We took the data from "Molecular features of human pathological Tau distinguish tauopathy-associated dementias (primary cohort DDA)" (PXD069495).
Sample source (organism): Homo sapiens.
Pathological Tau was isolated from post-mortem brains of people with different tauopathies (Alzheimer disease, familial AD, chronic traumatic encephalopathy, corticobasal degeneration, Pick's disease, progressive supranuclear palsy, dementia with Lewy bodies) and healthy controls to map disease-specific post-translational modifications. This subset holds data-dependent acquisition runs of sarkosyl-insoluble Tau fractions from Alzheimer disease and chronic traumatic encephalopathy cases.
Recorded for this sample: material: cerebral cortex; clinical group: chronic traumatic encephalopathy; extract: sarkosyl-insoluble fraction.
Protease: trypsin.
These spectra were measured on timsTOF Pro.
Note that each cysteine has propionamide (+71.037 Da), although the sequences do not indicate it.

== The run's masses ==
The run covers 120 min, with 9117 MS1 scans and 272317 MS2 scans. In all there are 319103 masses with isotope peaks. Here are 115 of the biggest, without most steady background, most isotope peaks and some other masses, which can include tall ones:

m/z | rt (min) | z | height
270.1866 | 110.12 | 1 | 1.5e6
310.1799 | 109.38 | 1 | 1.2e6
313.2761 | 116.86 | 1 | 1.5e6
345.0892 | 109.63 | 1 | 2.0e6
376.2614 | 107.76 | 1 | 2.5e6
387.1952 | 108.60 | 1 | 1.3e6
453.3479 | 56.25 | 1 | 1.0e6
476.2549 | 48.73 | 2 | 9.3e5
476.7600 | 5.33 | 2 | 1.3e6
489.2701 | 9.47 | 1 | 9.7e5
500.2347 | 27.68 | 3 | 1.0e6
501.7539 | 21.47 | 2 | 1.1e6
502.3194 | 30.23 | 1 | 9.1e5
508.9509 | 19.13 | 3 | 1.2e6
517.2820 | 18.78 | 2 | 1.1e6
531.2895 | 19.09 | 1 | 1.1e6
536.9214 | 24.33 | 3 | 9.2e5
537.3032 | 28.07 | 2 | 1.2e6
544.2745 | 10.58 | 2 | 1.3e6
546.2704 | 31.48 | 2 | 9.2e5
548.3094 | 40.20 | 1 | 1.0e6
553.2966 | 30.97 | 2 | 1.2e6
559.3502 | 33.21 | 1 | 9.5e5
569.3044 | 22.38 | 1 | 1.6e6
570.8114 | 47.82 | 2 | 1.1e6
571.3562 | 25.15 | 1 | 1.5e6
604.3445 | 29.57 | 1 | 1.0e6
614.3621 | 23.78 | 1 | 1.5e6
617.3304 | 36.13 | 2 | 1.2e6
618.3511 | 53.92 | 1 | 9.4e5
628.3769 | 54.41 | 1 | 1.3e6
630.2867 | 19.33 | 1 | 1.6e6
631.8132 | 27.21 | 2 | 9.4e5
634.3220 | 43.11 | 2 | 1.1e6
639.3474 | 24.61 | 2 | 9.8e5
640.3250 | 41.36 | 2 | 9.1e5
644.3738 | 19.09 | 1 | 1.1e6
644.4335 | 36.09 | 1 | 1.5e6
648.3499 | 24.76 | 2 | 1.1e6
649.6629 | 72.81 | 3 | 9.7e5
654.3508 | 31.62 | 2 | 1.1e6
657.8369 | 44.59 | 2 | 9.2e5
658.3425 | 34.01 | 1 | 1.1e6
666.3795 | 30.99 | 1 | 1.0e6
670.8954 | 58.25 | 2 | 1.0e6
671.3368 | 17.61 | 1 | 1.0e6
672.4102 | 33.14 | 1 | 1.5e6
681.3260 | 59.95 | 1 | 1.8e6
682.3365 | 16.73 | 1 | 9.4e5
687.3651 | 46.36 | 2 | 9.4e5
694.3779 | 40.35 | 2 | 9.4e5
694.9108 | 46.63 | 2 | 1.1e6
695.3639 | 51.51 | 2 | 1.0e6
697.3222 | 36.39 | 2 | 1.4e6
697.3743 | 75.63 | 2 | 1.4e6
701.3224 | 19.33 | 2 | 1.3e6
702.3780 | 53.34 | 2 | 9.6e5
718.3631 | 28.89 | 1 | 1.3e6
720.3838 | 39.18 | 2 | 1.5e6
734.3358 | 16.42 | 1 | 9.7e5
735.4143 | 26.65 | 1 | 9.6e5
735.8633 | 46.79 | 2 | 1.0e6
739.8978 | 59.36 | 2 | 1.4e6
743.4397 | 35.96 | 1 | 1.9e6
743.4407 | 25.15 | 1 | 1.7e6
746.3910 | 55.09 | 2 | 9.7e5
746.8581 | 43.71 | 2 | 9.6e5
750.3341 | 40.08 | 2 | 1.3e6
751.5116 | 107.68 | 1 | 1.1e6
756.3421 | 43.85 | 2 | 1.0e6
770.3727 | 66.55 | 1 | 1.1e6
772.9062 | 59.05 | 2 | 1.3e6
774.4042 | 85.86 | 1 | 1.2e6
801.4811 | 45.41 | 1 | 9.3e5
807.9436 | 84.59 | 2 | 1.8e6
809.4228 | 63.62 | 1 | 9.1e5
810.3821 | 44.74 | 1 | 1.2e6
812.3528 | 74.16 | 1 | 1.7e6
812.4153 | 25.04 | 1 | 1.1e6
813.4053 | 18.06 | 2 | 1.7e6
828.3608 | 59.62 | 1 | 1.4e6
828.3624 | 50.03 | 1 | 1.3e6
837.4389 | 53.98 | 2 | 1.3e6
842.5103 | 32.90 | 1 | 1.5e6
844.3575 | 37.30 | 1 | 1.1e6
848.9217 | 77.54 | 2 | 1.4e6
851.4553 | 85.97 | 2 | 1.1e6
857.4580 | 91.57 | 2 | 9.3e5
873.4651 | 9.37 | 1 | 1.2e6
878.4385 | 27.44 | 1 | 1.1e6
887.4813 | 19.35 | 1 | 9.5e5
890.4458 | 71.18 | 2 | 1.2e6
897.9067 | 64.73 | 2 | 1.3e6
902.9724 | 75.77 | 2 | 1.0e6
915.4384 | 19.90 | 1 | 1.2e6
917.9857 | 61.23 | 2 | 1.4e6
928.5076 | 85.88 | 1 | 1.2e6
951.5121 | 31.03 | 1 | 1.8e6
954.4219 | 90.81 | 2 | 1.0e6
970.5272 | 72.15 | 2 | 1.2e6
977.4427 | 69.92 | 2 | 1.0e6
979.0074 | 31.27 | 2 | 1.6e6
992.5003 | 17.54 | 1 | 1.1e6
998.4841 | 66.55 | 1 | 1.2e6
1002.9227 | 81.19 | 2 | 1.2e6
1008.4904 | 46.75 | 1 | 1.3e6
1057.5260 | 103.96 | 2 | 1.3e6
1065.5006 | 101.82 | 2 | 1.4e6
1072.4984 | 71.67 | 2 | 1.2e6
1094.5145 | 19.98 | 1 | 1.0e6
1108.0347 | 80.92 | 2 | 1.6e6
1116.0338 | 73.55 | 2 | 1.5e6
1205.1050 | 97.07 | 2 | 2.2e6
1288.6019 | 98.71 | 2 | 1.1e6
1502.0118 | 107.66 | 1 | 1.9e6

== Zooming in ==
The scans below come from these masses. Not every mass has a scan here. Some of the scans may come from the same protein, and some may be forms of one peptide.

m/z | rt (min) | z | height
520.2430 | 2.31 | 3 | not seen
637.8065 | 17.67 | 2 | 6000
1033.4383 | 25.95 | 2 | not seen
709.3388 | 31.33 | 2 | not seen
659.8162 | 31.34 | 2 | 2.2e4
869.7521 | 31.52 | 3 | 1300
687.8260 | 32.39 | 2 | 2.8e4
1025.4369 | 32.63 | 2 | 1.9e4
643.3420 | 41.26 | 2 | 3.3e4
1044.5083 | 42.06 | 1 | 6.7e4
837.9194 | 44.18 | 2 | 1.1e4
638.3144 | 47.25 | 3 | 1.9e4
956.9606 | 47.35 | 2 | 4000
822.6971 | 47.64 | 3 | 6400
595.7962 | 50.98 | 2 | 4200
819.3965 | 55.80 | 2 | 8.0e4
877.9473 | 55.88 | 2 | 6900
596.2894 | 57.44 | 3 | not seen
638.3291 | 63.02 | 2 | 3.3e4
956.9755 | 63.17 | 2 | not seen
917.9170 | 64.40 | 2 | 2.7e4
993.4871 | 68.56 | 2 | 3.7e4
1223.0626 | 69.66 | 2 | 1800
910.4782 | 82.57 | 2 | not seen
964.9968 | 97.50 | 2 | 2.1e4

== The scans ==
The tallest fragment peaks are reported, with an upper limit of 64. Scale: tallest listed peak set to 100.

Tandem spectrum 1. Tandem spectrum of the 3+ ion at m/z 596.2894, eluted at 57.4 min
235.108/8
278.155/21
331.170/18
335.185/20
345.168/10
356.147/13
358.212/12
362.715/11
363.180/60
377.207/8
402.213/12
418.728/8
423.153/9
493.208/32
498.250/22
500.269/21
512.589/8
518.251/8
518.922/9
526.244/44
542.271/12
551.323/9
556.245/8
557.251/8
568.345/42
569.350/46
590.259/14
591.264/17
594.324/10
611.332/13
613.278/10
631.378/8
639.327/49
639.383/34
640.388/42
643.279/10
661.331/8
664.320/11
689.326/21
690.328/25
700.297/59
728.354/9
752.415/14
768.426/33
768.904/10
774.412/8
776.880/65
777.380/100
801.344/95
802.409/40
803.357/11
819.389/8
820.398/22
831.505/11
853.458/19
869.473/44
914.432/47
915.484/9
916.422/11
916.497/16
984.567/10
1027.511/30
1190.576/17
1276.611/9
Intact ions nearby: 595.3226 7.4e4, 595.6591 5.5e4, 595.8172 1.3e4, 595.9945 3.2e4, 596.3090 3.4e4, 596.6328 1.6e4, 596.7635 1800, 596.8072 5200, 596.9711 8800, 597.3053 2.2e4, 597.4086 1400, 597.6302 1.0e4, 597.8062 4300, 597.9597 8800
Best candidate: FSPGAHYLLTGSYDMK
Conf.: confident, 99%
Not ruled out: none in contention
Protein: WD repeat-containing protein 47 (WDR47, O94967)
Annotation: y2 = 278.16, y4 = 556.25, y5 = 643.28, y6 = 700.30, y7 = 801.34, y8 = 914.43, y9 = 1027.51, y10 = 1190.58, y11^2+ = 664.32, y13^2+ = 728.35, y14^2+ = 776.88, y15^2+ = 820.40, b2 = 235.11, internal-PGAH = 363.18, internal-GSYD = 423.15, internal-PGAHY = 526.24, internal-PGAHYL = 639.33, y14^2+ isotope = 777.38

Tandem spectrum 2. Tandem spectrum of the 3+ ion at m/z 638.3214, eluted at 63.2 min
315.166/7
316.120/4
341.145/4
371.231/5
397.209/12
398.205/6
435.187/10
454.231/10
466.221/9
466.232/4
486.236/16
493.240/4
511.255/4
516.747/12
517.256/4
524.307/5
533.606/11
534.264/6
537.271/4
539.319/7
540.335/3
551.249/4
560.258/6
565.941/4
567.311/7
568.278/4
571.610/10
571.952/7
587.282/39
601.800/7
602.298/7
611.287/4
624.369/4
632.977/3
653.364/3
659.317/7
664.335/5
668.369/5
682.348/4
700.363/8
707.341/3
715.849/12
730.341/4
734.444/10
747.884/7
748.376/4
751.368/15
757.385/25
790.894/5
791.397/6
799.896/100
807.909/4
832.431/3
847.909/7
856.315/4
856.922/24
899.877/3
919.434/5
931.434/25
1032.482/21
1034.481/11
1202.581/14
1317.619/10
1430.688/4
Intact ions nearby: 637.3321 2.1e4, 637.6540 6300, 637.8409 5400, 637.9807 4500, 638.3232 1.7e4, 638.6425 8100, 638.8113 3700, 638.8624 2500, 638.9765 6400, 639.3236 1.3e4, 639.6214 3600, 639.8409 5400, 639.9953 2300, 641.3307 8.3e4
Best candidate: SLNPALDGLTCGLTSHDK
Conf.: confident, 99%
Not ruled out: none in contention
Protein: WD repeat-containing protein 47 (WDR47, O94967)
Annotation: y4 = 486.24, y5 = 587.28, y6 = 700.36, y7 = 757.39, y8 = 931.43, y8^2+ = 466.22, y9 = 1032.48, y9^2+ = 516.75, y11 = 1202.58, y11^2+ = 601.80, y12 = 1317.62, y12^2+ = 659.32, y13 = 1430.69, y13^2+ = 715.85, y14^2+ = 751.37, y15^2+ = 799.90, y15^3+ = 533.61, y16^2+ = 856.92, b3 = 315.17, y6-H2O = 682.35, y13-NH3^2+ = 707.34, y15-H2O^2+ = 790.89, y15-NH3^2+ = 791.40, y16-H2O^2+ = 847.91, b5-NH3 = 466.23, internal-PALD = 397.21, internal-PALDG = 454.23, y11^2+ isotope = 602.30

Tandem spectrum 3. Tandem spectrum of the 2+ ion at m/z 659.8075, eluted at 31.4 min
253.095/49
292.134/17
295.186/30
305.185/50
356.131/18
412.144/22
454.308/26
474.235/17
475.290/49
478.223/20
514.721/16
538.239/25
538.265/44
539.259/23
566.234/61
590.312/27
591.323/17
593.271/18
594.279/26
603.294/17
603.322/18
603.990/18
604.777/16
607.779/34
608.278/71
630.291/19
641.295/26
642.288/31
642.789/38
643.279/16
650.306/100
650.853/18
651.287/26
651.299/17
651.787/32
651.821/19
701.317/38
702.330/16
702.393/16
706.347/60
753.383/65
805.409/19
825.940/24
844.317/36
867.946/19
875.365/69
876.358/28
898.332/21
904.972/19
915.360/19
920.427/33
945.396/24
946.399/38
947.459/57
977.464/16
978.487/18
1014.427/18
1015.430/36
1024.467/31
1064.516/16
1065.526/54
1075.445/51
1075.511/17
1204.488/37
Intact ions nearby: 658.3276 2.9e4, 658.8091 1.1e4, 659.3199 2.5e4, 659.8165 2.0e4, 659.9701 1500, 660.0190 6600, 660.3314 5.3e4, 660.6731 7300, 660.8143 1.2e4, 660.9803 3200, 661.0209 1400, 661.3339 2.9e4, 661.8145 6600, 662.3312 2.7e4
Best candidate: NEQGHYDAVTGK
Conf.: confident, 99%
Not ruled out: none in contention
Protein: Complement C1q tumor necrosis factor-related protein 5 (C1QTNF5, Q9BXJ0)
Annotation: y3 = 305.19, y5 = 475.29, y6 = 590.31, y7 = 753.38, y9 = 947.46, y9^2+ = 474.24, y10 = 1075.51, y10^2+ = 538.27, b5 = 566.23, b7 = 844.32, b8 = 915.36, b9 = 1014.43, y11-NH3^2+ = 594.28, b4-NH3 = 412.14, b8-NH3 = 898.33, a5 = 538.24, parent-NH3^2+ = 651.29, parent-NH3^2+ isotope = 651.79

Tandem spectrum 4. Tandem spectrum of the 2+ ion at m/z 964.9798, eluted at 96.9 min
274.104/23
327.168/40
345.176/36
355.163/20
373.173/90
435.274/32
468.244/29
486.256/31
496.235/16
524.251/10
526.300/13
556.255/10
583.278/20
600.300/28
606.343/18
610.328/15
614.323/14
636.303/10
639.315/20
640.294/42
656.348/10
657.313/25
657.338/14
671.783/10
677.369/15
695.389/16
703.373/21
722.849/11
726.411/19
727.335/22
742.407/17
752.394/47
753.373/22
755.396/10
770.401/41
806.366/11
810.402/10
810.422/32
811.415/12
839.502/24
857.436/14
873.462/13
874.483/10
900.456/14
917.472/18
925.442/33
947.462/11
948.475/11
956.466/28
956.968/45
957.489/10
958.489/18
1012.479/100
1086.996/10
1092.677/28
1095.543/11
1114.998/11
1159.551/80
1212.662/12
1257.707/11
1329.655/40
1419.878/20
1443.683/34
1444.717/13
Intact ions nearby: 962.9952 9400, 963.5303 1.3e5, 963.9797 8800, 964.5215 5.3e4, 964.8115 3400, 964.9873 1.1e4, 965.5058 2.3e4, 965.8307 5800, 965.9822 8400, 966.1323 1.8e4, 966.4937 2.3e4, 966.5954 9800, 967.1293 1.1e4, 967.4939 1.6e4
Best candidate: ESGVINGLFSDDM[Oxidation]LFLR
Conf.: confident, 99%
Not ruled out: none in contention
Protein: WD repeat-containing protein 47 (WDR47, O94967)
Annotation: y3 = 435.27, y5 = 695.39, y6 = 810.42, y7 = 925.44, y8 = 1012.48, y9 = 1159.55, y11 = 1329.66, y12 = 1443.68, y16^2+ = 900.46, b3 = 274.10, b4 = 373.17, b5 = 486.26, b6 = 600.30, b7 = 657.31, b8 = 770.40, b9 = 917.47, y8-CH4SO = 948.48, y9-CH4SO = 1095.54, b4-H2O = 355.16, b5-H2O = 468.24, b6-NH3 = 583.28, b7-H2O = 639.32, b7-NH3 = 640.29, b8-H2O = 752.39, b8-NH3 = 753.37, a4 = 345.18, a8 = 742.41, parent-NH3^2+ = 956.47, parent-NH3^2+ isotope = 956.97

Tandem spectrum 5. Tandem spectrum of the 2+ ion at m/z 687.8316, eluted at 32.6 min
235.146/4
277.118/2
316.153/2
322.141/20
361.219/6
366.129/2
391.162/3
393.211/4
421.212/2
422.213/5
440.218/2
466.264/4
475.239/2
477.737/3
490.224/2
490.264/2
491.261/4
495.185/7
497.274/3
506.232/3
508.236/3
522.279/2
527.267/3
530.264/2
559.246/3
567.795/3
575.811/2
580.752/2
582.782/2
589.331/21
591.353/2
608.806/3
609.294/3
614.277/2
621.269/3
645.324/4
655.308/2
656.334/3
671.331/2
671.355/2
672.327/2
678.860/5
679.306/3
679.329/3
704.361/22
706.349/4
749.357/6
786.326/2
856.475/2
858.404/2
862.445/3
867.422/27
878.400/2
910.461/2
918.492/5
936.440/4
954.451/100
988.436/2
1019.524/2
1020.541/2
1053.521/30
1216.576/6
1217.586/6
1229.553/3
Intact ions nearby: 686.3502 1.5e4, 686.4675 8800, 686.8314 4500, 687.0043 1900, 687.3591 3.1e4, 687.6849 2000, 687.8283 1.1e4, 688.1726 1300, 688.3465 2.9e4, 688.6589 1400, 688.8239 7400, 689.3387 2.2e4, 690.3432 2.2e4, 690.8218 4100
Best candidate: not identified

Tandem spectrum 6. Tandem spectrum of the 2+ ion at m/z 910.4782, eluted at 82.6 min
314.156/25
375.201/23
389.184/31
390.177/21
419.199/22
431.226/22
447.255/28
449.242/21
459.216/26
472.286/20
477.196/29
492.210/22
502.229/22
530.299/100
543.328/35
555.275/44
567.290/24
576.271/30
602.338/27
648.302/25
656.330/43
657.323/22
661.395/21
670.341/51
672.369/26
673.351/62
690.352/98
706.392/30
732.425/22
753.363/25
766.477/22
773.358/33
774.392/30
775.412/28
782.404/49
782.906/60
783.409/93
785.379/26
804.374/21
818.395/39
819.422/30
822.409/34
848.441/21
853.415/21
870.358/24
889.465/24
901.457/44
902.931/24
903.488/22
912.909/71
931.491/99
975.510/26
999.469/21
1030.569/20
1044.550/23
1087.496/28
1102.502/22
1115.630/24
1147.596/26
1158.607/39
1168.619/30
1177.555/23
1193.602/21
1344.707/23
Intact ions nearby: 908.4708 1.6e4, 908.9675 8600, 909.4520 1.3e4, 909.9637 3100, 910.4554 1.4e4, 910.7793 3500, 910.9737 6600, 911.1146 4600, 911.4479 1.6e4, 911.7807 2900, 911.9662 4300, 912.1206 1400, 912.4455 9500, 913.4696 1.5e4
Best candidate: QFVCINILEDTQAVR
Conf.: fairly confident, 90%
Not ruled out: none in contention
Protein: WD repeat-containing protein 47 (WDR47, O94967)
Annotation: y7 = 818.40, y8 = 931.49, y9 = 1044.55, y10 = 1158.61, b3 = 375.20, b7 = 889.47, parent-H2O^2+ = 901.46

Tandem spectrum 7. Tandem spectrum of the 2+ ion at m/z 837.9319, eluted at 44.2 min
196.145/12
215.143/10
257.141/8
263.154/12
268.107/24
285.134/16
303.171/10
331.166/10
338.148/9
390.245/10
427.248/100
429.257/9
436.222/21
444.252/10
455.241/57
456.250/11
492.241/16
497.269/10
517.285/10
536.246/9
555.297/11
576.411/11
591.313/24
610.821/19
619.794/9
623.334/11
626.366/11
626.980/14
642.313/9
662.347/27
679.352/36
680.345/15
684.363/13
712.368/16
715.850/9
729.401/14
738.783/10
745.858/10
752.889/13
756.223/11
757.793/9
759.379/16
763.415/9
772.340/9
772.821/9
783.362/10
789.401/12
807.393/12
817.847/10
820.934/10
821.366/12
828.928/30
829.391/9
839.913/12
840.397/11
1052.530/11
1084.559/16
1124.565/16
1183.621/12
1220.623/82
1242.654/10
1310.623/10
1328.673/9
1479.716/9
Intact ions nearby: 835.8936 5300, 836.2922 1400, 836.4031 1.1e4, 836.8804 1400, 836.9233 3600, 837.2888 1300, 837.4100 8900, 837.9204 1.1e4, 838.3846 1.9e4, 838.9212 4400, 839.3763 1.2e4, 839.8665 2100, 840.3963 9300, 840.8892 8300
Best candidate: VAFHPAGGLYAVGSNSK
Conf.: confident, 99%
Not ruled out: none in contention
Protein: WD repeat-containing protein 47 (WDR47, O94967)
Annotation: y5 = 492.24, y6 = 591.31, y7 = 662.35, y11 = 1052.53, y13 = 1220.62, y13^2+ = 610.82, y14^2+ = 679.35, y15^2+ = 752.89, b4 = 455.24, b6 = 623.33, b7 = 680.35, b11 = 1084.56, b12 = 1183.62, y3-NH3 = 331.17, y8-H2O = 807.39, b15-H2O^2+ = 712.37, a4 = 427.25, parent-H2O^2+ = 828.93

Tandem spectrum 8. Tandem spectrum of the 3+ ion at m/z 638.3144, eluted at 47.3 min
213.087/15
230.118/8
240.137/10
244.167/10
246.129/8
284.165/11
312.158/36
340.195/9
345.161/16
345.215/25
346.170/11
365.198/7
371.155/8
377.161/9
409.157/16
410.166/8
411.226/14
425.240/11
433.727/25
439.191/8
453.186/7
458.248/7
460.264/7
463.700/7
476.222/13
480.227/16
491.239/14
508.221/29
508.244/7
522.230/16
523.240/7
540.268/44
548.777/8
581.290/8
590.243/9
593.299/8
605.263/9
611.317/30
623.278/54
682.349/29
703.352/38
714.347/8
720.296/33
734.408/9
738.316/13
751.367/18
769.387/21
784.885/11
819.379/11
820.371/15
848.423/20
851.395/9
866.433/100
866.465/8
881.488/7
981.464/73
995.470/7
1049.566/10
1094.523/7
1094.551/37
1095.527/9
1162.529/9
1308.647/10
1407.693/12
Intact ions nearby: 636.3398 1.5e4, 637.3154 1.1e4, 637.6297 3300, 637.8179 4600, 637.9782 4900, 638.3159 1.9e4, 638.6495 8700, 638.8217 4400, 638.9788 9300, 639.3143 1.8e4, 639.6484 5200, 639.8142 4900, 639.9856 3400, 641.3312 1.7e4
Best candidate: VCAYPDVIDPSAHETPK
Conf.: confident, 99%
Not ruled out: none in contention
Protein: WD repeat-containing protein 47 (WDR47, O94967)
Annotation: y2 = 244.17, y3 = 345.22, y5 = 611.32, y6 = 682.35, y7 = 769.39, y8 = 866.43, y8^2+ = 433.73, y9 = 981.46, y9^2+ = 491.24, y10 = 1094.55, y12 = 1308.65, y13^2+ = 703.35, y14^2+ = 784.89, b3 = 345.16, b4 = 508.22, b6 = 720.30, b7 = 819.38, y5-H2O = 593.30, y7-H2O = 751.37, y8-H2O = 848.42, a2 = 246.13, a4 = 480.23, internal-PD = 213.09, internal-PDV = 312.16, internal-DPSA = 371.16, internal-CAY = 409.16, internal-PDVI = 425.24, internal-PSAHE = 522.23, internal-PDVID = 540.27, internal-PSAHET = 623.28

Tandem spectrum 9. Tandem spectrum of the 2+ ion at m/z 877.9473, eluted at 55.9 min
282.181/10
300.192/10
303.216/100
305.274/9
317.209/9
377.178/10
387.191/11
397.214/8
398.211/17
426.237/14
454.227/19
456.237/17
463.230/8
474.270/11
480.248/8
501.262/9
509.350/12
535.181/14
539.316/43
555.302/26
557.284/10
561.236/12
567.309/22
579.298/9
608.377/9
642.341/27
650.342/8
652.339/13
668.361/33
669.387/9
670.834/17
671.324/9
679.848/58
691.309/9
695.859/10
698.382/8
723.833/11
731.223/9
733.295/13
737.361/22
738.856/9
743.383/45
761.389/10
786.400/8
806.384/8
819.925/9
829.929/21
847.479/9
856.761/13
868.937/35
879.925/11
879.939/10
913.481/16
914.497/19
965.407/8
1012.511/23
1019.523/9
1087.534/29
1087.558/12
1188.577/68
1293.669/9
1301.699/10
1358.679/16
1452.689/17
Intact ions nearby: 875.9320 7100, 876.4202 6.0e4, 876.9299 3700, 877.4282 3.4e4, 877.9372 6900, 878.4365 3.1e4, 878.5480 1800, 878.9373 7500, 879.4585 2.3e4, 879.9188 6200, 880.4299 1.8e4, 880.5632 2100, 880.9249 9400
Best candidate: PALDGLTCGLTSHDKR
Conf.: confident, 99%
Not ruled out: none in contention
Protein: WD repeat-containing protein 47 (WDR47, O94967)
Annotation: y2 = 303.22, y4 = 555.30, y5 = 642.34, y6 = 743.38, y8 = 913.48, y9 = 1087.53, y10 = 1188.58, y12 = 1358.68, y12^2+ = 679.85, y13^2+ = 737.36, b3 = 282.18, b4 = 397.21, b5 = 454.23, b6 = 567.31, b7 = 668.36, b10 = 1012.51, b14 = 1452.69, y12-H2O^2+ = 670.83, y12-NH3^2+ = 671.32, b7-H2O = 650.34, a5 = 426.24, a6 = 539.32, parent-H2O^2+ = 868.94, internal-DGLT = 387.19

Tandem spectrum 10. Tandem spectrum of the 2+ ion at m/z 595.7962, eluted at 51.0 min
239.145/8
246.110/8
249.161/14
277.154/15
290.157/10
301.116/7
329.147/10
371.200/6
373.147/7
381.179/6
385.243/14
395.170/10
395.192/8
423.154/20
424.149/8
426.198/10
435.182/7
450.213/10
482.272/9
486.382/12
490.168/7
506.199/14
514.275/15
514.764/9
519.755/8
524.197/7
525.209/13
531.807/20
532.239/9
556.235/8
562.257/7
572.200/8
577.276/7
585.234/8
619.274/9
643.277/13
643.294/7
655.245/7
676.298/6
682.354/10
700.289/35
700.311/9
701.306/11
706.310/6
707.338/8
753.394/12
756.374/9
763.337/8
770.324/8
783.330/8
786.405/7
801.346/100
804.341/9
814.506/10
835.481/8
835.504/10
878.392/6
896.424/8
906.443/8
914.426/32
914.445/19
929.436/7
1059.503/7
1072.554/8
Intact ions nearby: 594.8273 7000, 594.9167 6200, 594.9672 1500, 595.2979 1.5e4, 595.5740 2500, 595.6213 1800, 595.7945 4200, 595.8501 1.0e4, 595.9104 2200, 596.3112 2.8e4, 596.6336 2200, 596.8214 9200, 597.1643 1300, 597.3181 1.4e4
Relative to scan 1, this peptide measures about 596.27 Da lighter. Recurring here: that scan's y4, y5, y6, y7 and y8.
Best candidate: YLLTGSYDMK
Conf.: confident, 99%
Not ruled out: none in contention
Protein: WD repeat-containing protein 47 (WDR47, O94967)
Annotation: y4 = 556.24, y5 = 643.28, y6 = 700.29, y7 = 801.35, y8 = 914.43, b2 = 277.15, y7-H2O = 783.33, y8-H2O = 896.42, a2 = 249.16, internal-LLTG = 385.24

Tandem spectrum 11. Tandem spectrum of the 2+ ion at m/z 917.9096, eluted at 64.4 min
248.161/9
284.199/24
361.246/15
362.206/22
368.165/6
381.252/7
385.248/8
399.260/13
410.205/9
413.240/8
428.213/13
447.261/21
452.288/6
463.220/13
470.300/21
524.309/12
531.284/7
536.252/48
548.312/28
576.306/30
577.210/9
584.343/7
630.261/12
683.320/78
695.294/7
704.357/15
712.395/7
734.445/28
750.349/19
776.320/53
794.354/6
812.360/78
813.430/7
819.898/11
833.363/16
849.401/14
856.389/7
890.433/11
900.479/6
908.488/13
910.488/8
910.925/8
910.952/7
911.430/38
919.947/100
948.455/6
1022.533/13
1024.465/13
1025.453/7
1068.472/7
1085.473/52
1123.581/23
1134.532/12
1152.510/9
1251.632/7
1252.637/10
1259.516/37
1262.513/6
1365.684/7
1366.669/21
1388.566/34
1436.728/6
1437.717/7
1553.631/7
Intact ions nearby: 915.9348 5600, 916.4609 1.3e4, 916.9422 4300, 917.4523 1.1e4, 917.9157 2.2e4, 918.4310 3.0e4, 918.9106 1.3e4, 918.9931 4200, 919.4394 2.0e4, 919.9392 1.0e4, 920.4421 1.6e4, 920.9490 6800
Best candidate: GLLYECCVEFCQSK
Conf.: confident, 99%
Not ruled out: none in contention
Protein: WD repeat-containing protein 47 (WDR47, O94967)
Annotation: y3 = 362.21, y4 = 536.25, y5 = 683.32, y6 = 812.36, y7 = 911.43, y8 = 1085.47, y9 = 1259.52, y9^2+ = 630.26, y10 = 1388.57, y11^2+ = 776.32, b3 = 284.20, b4 = 447.26, b5 = 576.31, b6 = 750.35, b9 = 1152.51, y6-H2O = 794.35, a5 = 548.31, internal-ECCV = 577.21
Looks chimeric with: AITIANQTNCPLYITK/2 at m/z 917.99, with y2 = 248.16, y3 = 361.25, b4 = 399.26, b5 = 470.30, y4 = 524.31, b6 = 584.34, y6 = 734.45, y7 = 908.49, y8 = 1022.53, y9 = 1123.58, y11 = 1365.68, y12 = 1436.73

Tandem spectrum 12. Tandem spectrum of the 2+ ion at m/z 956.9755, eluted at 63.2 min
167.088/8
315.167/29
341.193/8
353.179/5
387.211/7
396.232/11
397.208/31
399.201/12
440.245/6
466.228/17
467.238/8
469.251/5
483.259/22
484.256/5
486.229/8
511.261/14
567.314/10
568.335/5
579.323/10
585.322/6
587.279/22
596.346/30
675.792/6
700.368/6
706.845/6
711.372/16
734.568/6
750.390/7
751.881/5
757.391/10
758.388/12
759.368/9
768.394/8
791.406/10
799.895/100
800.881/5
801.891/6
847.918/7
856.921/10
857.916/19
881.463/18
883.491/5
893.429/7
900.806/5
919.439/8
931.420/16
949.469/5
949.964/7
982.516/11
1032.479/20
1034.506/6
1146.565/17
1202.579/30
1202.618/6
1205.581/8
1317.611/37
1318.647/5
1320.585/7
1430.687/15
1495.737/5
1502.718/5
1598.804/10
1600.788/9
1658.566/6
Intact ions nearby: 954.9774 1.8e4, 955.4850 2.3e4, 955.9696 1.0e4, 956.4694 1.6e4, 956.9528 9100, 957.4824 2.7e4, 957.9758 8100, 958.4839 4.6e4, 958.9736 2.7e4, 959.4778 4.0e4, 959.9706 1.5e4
The same neutral mass as scan 2, at another charge and at about the same time. The peaks in common include that scan's y7, y8, y9, y11, y12, y13, y15^2+ and y16^2+.
Best candidate: SLNPALDGLTCGLTSHDK
Conf.: confident, 99%
Not ruled out: none in contention
Protein: WD repeat-containing protein 47 (WDR47, O94967)
Annotation: y3 = 399.20, y4 = 486.23, y5 = 587.28, y6 = 700.37, y7 = 757.39, y8 = 931.42, y9 = 1032.48, y11 = 1202.58, y12 = 1317.61, y13 = 1430.69, y15 = 1598.80, y15^2+ = 799.90, y16^2+ = 856.92, b3 = 315.17, b5 = 483.26, b6 = 596.35, b7 = 711.37, b8 = 768.39, b9 = 881.46, b10 = 982.52, y13-H2O^2+ = 706.85, y16-H2O^2+ = 847.92, b5-NH3 = 466.23, b6-NH3 = 579.32, b8-H2O = 750.39, internal-PALD = 397.21, internal-PALDGL = 567.31

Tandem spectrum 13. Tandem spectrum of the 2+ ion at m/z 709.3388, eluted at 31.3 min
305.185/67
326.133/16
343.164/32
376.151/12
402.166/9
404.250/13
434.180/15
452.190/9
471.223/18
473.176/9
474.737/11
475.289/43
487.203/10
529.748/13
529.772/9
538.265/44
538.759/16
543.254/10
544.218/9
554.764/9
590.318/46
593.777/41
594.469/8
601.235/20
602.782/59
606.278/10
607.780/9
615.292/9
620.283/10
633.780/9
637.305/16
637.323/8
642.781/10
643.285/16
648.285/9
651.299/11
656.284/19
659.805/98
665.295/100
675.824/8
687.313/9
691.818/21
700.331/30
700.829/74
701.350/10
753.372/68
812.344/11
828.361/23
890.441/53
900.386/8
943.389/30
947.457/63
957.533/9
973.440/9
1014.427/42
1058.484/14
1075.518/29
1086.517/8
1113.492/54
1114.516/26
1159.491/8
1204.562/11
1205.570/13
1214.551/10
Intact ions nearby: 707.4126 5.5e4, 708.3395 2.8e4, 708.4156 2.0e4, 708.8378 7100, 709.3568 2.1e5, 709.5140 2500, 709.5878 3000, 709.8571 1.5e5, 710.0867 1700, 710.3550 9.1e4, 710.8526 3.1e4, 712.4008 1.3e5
Against scan 3, the neutral mass is about 99.06 Da heavier. Shared peaks include that scan's y3, y5, y6, y7, y9, y10 and y10^2+. Shifted by that mass: scan 3's b5 to 665.30 (b6 here), b7 to 943.39 (b8 here), b8 to 1014.43 (b9 here), b9 to 1113.49 (b10 here).
Best candidate: VNEQGHYDAVTGK
Conf.: confident, 99%
Not ruled out: none in contention
Protein: Complement C1q tumor necrosis factor-related protein 5 (C1QTNF5, Q9BXJ0)
Annotation: y3 = 305.19, y4 = 404.25, y5 = 475.29, y6 = 590.32, y7 = 753.37, y8 = 890.44, y9 = 947.46, y10 = 1075.52, y10^2+ = 538.27, y11 = 1204.56, y11^2+ = 602.78, y12^2+ = 659.81, b3 = 343.16, b4 = 471.22, b6 = 665.30, b7 = 828.36, b8 = 943.39, b9 = 1014.43, b10 = 1113.49, b11 = 1214.55, b11^2+ = 607.78, y10-NH3 = 1058.48, y10-NH3^2+ = 529.75, y11-H2O^2+ = 593.78, y12-NH3^2+ = 651.30, b3-NH3 = 326.13, b6-NH3 = 648.29, a6 = 637.31, parent-H2O^2+ = 700.33, parent-NH3^2+ = 700.83, internal-EQGH = 452.19, internal-GHYD = 473.18, y11 isotope = 1205.57

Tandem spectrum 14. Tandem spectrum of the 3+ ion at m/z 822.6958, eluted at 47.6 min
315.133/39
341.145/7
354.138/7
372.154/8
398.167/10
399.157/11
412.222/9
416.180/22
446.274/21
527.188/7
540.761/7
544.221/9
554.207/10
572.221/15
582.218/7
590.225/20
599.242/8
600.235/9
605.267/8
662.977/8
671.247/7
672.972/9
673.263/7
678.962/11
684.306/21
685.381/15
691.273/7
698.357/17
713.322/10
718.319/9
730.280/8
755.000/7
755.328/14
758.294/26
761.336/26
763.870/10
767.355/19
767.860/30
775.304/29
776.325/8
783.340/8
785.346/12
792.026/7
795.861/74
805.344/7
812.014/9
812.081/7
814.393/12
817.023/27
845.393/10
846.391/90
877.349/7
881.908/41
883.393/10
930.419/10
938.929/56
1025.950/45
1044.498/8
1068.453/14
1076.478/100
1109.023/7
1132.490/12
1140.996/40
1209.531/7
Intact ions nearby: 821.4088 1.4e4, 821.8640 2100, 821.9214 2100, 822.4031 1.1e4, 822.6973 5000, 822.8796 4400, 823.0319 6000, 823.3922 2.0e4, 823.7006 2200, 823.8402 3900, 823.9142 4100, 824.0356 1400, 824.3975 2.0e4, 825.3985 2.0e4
Best candidate: NAETCNATGPDLEFSM[Oxidation]HDGTIR
Conf.: confident, 98%
Not ruled out: none in contention
Protein: WD repeat-containing protein 47 (WDR47, O94967)
Annotation: y4 = 446.27, y6 = 698.36, y7 = 845.39, y13^2+ = 767.36, y14^2+ = 795.86, y15^2+ = 846.39, y16^2+ = 881.91, y17^2+ = 938.93, y18^2+ = 1025.95, y19^2+ = 1076.48, y20^2+ = 1141.00, b3 = 315.13, b4 = 416.18, b5 = 590.23, b7 = 775.30, y14-CH4SO^2+ = 763.87, y15-CH4SO^2+ = 814.39, y17-NH3^2+ = 930.42, y20-NH3^2+ = 1132.49, b4-H2O = 398.17, b4-NH3 = 399.16, b5-H2O = 572.22, parent-NH3^3+ = 817.02, y13^2+ isotope = 767.86

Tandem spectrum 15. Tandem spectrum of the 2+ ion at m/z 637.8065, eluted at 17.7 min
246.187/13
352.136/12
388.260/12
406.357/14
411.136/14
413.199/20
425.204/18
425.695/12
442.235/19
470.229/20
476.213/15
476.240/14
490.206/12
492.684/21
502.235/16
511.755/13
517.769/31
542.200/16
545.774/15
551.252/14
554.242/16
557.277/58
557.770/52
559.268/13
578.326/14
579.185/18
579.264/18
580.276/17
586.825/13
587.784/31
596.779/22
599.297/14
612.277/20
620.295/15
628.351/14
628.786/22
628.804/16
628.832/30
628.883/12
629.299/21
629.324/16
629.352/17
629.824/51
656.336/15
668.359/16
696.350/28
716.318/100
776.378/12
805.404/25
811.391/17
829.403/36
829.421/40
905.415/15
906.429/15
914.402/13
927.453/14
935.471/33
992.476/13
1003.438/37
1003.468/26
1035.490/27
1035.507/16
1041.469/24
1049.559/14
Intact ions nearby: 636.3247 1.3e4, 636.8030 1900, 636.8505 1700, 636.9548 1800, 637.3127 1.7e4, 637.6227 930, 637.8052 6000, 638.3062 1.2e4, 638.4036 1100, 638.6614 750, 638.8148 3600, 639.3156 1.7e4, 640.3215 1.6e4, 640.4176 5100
Best candidate: TGICIHETDSK
Conf.: confident, 99%
Not ruled out: none in contention
Protein: RING finger protein unkempt homolog (UNK, Q9C0B0)
Annotation: y5 = 579.26, y6 = 716.32, y7 = 829.40, y8 = 1003.44, y8^2+ = 502.24, b6 = 696.35, b7^2+ = 413.20, b9 = 1041.47, y7-H2O = 811.39, a6 = 668.36, parent-H2O^2+ = 628.80, parent-NH3^2+ = 629.30, internal-CIHE = 554.24

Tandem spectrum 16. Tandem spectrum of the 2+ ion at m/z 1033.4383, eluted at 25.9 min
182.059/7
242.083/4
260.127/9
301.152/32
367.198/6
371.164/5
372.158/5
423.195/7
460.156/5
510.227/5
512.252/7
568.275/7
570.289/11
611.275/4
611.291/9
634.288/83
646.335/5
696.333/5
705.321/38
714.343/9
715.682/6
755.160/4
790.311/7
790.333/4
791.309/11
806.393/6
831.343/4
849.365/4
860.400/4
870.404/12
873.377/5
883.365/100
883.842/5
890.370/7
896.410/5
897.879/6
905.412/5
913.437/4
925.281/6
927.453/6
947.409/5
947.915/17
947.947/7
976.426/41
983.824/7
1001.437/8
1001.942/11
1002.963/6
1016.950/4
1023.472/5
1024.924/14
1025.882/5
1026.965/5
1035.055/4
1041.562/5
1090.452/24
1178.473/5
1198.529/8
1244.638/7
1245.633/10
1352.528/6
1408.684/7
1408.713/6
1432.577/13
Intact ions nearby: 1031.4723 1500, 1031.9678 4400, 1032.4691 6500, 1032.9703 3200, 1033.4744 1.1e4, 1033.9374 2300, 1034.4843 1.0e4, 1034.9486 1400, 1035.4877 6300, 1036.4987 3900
Best candidate: NSVPTSQCSDPCAPNEM[Oxidation]K
Conf.: fairly confident, 90%
Not ruled out: none in contention
Protein: Metabotropic glutamate receptor 3 (GRM3, Q14832)
Annotation: y3 = 423.20, y5 = 634.29, y6 = 705.32, y8 = 976.43, y10 = 1178.47, y11 = 1352.53, y15^2+ = 883.37, b3 = 301.15, b7 = 714.34, b10 = 1090.45, b13 = 1432.58, y5-CH4SO = 570.29, b6-H2O = 568.28, b7-H2O = 696.33, parent-CH4SO^2+ = 1001.44, parent-NH3^2+ = 1024.92, parent-CH4SO^2+ isotope = 1001.94

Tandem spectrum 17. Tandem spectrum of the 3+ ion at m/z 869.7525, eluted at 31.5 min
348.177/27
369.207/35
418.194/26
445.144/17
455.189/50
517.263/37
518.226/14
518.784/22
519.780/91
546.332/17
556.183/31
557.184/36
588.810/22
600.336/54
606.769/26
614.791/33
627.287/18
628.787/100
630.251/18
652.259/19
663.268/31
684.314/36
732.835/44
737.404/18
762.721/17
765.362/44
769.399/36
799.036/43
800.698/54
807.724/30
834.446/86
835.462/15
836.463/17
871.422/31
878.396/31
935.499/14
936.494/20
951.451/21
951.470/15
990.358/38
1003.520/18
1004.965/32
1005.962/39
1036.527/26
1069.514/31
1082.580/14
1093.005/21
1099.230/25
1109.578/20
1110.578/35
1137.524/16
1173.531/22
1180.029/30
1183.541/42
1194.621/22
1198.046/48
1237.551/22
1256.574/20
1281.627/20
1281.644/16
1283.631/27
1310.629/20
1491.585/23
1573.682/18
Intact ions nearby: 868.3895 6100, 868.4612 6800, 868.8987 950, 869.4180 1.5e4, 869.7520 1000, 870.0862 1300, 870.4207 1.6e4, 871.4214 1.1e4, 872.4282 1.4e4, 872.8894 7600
Best candidate: IVTIHECDSGEASSATTPHPATSPK
Conf.: fairly confident, 90%
Not ruled out: none in contention
Protein: Voltage-dependent calcium channel beta subunit-associated regulatory protein (CBARP, Q8N350)
Annotation: y6 = 600.34, y7 = 737.40, y7^2+ = 369.21, y8 = 834.45, y9 = 935.50, y10 = 1036.53, y10^2+ = 518.78, y12 = 1194.62, y13 = 1281.64, y23^2+ = 1198.05, y23^3+ = 799.04, b9 = 1069.51, y12-H2O^2+ = 588.81, b5-H2O = 546.33, b11-H2O = 1237.55, b17-H2O^2+ = 878.40, b23-H2O^2+ = 1173.53, internal-HECD = 556.18

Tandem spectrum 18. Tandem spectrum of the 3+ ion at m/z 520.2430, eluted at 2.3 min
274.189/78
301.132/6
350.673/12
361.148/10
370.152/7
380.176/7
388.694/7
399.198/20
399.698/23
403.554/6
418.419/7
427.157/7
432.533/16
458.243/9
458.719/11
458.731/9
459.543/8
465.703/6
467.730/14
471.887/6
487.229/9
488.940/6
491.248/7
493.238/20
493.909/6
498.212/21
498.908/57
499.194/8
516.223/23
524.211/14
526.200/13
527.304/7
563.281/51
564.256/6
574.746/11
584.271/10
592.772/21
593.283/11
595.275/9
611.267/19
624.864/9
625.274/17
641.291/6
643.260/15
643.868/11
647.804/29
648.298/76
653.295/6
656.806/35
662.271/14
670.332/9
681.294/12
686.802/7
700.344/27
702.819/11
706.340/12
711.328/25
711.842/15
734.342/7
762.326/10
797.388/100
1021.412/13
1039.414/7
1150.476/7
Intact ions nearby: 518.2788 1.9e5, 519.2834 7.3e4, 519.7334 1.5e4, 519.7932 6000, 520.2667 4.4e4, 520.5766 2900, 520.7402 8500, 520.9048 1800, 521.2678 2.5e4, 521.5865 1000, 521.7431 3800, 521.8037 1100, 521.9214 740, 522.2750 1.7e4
Best candidate: M[Oxidation]VQSYHPHSSDVR
Conf.: confident, 99%
Not ruled out: none in contention
Protein: WD repeat-containing protein 47 (WDR47, O94967)
Annotation: y2 = 274.19, y5 = 563.28, y6 = 700.34, y6^2+ = 350.67, y7 = 797.39, y7^2+ = 399.20, y8^2+ = 467.73, y10^2+ = 592.77, y11^2+ = 656.81, y12^2+ = 706.34, b5 = 625.27, b6 = 762.33, b11^2+ = 643.26, y4-H2O = 458.24, y8-H2O^2+ = 458.72, y10-NH3^2+ = 584.27, y11-H2O^2+ = 647.80, y11-NH3^2+ = 648.30, parent-CH4SO^3+ = 498.91, internal-YH = 301.13, internal-HSSD = 427.16, internal-QSYH = 516.22, internal-PHSSD = 524.21

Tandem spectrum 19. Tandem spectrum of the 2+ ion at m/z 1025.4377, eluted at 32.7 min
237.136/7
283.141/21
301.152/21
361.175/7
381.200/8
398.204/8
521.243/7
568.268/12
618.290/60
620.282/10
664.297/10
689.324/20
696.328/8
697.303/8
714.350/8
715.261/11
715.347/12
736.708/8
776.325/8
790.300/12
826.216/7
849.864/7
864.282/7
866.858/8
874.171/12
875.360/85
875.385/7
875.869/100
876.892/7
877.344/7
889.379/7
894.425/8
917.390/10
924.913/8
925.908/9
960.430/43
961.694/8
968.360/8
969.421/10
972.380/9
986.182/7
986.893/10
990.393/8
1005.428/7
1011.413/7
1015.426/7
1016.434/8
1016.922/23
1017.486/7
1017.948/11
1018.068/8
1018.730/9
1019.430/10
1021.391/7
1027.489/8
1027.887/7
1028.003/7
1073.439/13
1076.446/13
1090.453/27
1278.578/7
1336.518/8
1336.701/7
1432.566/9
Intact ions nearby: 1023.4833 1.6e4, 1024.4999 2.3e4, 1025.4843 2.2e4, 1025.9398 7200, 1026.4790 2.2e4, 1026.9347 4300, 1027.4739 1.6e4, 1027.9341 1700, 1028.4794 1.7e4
Relative to scan 16, the neutral mass is about 16.00 Da lighter. The peaks in common include that scan's b3, b7, b10 and b13. Moved by the same mass, divided by the ion's charge: that scan's y5 to 618.29, y6 to 689.32, y8 to 960.43, y11 to 1336.52, y15^2+ to 875.36.
Best candidate: NSVPTSQCSDPCAPNEMK
Conf.: confident, 99%
Not ruled out: none in contention
Protein: Metabotropic glutamate receptor 3 (GRM3, Q14832)
Annotation: y4 = 521.24, y5 = 618.29, y6 = 689.32, y8 = 960.43, y11 = 1336.52, y13^2+ = 776.33, y15^2+ = 875.36, y16^2+ = 924.91, b3 = 301.15, b4 = 398.20, b7 = 714.35, b10 = 1090.45, b13 = 1432.57, y15-NH3^2+ = 866.86, b3-H2O = 283.14, b6-H2O = 568.27, b7-H2O = 696.33, b7-NH3 = 697.30, b10-NH3 = 1073.44, parent-H2O^2+ = 1016.43, parent-NH3^2+ = 1016.92, y15^2+ isotope = 875.87

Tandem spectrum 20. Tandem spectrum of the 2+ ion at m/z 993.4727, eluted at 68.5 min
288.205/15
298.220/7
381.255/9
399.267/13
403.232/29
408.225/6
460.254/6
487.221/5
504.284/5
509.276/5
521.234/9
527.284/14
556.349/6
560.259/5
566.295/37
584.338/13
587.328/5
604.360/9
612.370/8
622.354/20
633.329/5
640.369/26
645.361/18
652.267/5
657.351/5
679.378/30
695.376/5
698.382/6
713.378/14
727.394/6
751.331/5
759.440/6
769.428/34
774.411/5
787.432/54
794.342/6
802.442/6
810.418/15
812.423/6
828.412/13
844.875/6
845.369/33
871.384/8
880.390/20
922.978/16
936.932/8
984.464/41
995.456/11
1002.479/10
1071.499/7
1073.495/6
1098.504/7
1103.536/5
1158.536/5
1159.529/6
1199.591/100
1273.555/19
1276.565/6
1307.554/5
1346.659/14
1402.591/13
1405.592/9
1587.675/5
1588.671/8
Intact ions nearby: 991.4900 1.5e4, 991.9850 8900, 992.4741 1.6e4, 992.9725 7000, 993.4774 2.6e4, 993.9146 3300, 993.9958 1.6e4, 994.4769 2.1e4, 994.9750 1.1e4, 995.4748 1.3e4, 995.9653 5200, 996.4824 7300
Best candidate: LLATGQEDSSCMLYDIR
Conf.: confident, 99%
Not ruled out: none in contention
Protein: WD repeat-containing protein 47 (WDR47, O94967)
Annotation: y2 = 288.21, y3 = 403.23, y4 = 566.30, y5 = 679.38, y6 = 810.42, y7 = 984.46, y8 = 1071.50, y9 = 1158.54, y10 = 1273.56, y11 = 1402.59, y13 = 1587.68, y13^2+ = 794.34, y14^2+ = 844.88, y15^2+ = 880.39, y16^2+ = 936.93, b4 = 399.27, b6 = 584.34, b7 = 713.38, b8 = 828.41, b10 = 1002.48, b12 = 1307.55, y15-H2O^2+ = 871.38, b4-H2O = 381.26, b7-H2O = 695.38, a6 = 556.35, y13 isotope = 1588.67
Looks chimeric with: AAPSVTLFPPSSEELQANK/2 at m/z 993.51, with y4 = 460.25, b6 = 527.28, b7 = 640.37, b8 = 787.43, y11 = 1199.59, y12 = 1346.66

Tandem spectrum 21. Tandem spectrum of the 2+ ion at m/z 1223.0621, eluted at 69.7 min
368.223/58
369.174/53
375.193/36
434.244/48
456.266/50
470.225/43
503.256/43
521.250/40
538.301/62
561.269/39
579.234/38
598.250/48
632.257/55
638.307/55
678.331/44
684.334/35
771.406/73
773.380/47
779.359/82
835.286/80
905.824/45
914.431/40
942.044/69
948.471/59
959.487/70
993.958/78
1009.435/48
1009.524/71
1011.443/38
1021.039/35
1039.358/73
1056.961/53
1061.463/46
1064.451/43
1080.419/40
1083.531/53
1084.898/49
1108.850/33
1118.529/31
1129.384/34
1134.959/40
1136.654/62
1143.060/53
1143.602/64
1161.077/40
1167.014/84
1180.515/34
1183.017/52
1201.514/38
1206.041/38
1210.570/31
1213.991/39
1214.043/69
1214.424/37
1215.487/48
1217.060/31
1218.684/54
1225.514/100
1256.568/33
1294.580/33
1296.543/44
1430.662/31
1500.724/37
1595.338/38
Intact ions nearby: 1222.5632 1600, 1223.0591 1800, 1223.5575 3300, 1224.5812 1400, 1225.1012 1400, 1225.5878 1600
Best candidate: VSTVASEGDYGETGIEAFEQEAR
Conf.: tentative, 55%
Not ruled out: anything else, tentative, 45%
Protein: Metabotropic glutamate receptor 3 (GRM3, Q14832), if the peptide is right
Annotation: y3 = 375.19, y4 = 503.26, y6 = 779.36, b10 = 1009.44, b13 = 1296.54, parent-H2O^2+ = 1214.04

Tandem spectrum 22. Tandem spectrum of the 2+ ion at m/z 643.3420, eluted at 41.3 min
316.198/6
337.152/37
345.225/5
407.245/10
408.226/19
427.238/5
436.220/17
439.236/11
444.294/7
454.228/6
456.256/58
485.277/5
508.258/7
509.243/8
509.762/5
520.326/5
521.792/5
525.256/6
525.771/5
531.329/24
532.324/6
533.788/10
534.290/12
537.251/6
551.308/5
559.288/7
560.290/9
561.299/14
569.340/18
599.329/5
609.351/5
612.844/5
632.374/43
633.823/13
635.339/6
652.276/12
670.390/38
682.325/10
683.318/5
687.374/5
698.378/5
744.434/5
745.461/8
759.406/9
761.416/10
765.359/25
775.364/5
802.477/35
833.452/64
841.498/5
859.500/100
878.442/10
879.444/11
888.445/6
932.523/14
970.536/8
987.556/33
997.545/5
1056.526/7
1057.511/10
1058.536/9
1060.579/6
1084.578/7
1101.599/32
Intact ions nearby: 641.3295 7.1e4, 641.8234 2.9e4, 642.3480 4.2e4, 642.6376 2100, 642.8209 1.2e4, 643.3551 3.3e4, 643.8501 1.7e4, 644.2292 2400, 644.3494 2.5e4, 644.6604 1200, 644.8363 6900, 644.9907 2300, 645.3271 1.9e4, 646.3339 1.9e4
Best candidate: LGVHILDTCSR selected as M+1
Conf.: leaning, 75%
Not ruled out: anything else, doubtful, 25%
Protein: Metabotropic glutamate receptor 3 (GRM3, Q14832), if the peptide is right
Annotation: y4 = 537.25, y5 = 652.28, y6 = 765.36, y7 = 878.44, y8^2+ = 508.26, b4 = 407.25, b5 = 520.33, y7 isotope = 879.44

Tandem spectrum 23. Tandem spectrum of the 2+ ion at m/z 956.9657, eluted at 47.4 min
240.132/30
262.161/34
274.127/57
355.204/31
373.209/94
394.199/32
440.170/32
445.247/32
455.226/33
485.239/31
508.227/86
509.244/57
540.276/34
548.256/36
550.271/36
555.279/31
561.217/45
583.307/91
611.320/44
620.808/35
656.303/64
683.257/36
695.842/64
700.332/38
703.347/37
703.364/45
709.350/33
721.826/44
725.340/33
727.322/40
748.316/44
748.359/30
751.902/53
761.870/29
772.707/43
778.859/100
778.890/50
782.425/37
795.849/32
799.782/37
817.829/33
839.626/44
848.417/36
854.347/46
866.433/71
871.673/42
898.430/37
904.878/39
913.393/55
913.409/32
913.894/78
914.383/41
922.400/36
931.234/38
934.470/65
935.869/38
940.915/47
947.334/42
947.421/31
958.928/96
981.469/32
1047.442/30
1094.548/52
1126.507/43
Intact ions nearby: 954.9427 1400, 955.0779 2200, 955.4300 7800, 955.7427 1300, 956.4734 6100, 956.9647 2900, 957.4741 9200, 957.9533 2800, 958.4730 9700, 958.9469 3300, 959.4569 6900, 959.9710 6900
The same neutral mass as scan 8, at another charge and at about the same time. Recurring here: that scan's b4, y5, y8, y9, y10 and y13^2+.
Best candidate: VCAYPDVIDPSAHETPK
Conf.: fairly confident, 90%
Not ruled out: none in contention
Protein: WD repeat-containing protein 47 (WDR47, O94967)
Annotation: y5 = 611.32, y8 = 866.43, y9 = 981.47, y10 = 1094.55, y13^2+ = 703.35, b2 = 274.13, b4 = 508.23, y8-H2O = 848.42, y16-H2O^2+ = 898.43, b10-H2O = 1126.51

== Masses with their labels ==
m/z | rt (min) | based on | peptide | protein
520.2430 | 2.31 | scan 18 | M[Oxidation]VQSYHPHSSDVR | WDR47
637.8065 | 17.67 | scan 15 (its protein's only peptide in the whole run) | TGICIHETDSK | UNK (rests on one peptide)
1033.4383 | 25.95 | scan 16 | NSVPTSQCSDPCAPNEM[Oxidation]K | GRM3
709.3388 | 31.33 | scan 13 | VNEQGHYDAVTGK | C1QTNF5
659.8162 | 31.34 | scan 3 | NEQGHYDAVTGK | C1QTNF5
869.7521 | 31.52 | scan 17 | IVTIHECDSGEASSATTPHPATSPK | CBARP
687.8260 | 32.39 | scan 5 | unknown | -
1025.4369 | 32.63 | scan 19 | NSVPTSQCSDPCAPNEMK | GRM3
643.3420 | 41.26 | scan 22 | LGVHILDTCSR selected as M+1 (uncertain) | GRM3, if the peptide is right
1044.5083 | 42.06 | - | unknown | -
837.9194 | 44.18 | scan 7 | VAFHPAGGLYAVGSNSK | WDR47
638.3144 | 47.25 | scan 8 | VCAYPDVIDPSAHETPK | WDR47
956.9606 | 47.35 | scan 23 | VCAYPDVIDPSAHETPK | WDR47
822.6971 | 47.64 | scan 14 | NAETCNATGPDLEFSM[Oxidation]HDGTIR | WDR47
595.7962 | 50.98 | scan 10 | YLLTGSYDMK | WDR47
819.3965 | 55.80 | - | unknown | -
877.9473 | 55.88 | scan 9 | PALDGLTCGLTSHDKR | WDR47
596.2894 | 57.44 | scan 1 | FSPGAHYLLTGSYDMK | WDR47
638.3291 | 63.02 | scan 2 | SLNPALDGLTCGLTSHDK | WDR47
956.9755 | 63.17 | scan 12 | SLNPALDGLTCGLTSHDK | WDR47
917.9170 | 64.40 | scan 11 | GLLYECCVEFCQSK | WDR47
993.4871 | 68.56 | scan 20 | LLATGQEDSSCMLYDIR | WDR47
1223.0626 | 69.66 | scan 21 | VSTVASEGDYGETGIEAFEQEAR (uncertain) | GRM3, if the peptide is right
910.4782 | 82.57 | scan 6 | QFVCINILEDTQAVR | WDR47
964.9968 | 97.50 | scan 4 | ESGVINGLFSDDM[Oxidation]LFLR | WDR47

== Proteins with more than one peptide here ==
- Scans 1, 2, 4, 6, 7, 8, 9, 10, 11, 12, 14, 18, 20 and 23: 12 peptides of WD repeat-containing protein 47 (WDR47, O94967). These scans cover residues 37-53, 201-214, 312-330, 596-610, 612-628, 632-648, 691-712, 814-830, 834-846 and 850-865 of its 919 residues.
- Scans 3 and 13: 2 peptides of Complement C1q tumor necrosis factor-related protein 5 (C1QTNF5, Q9BXJ0). These scans cover residues 130-142 of its 243 residues.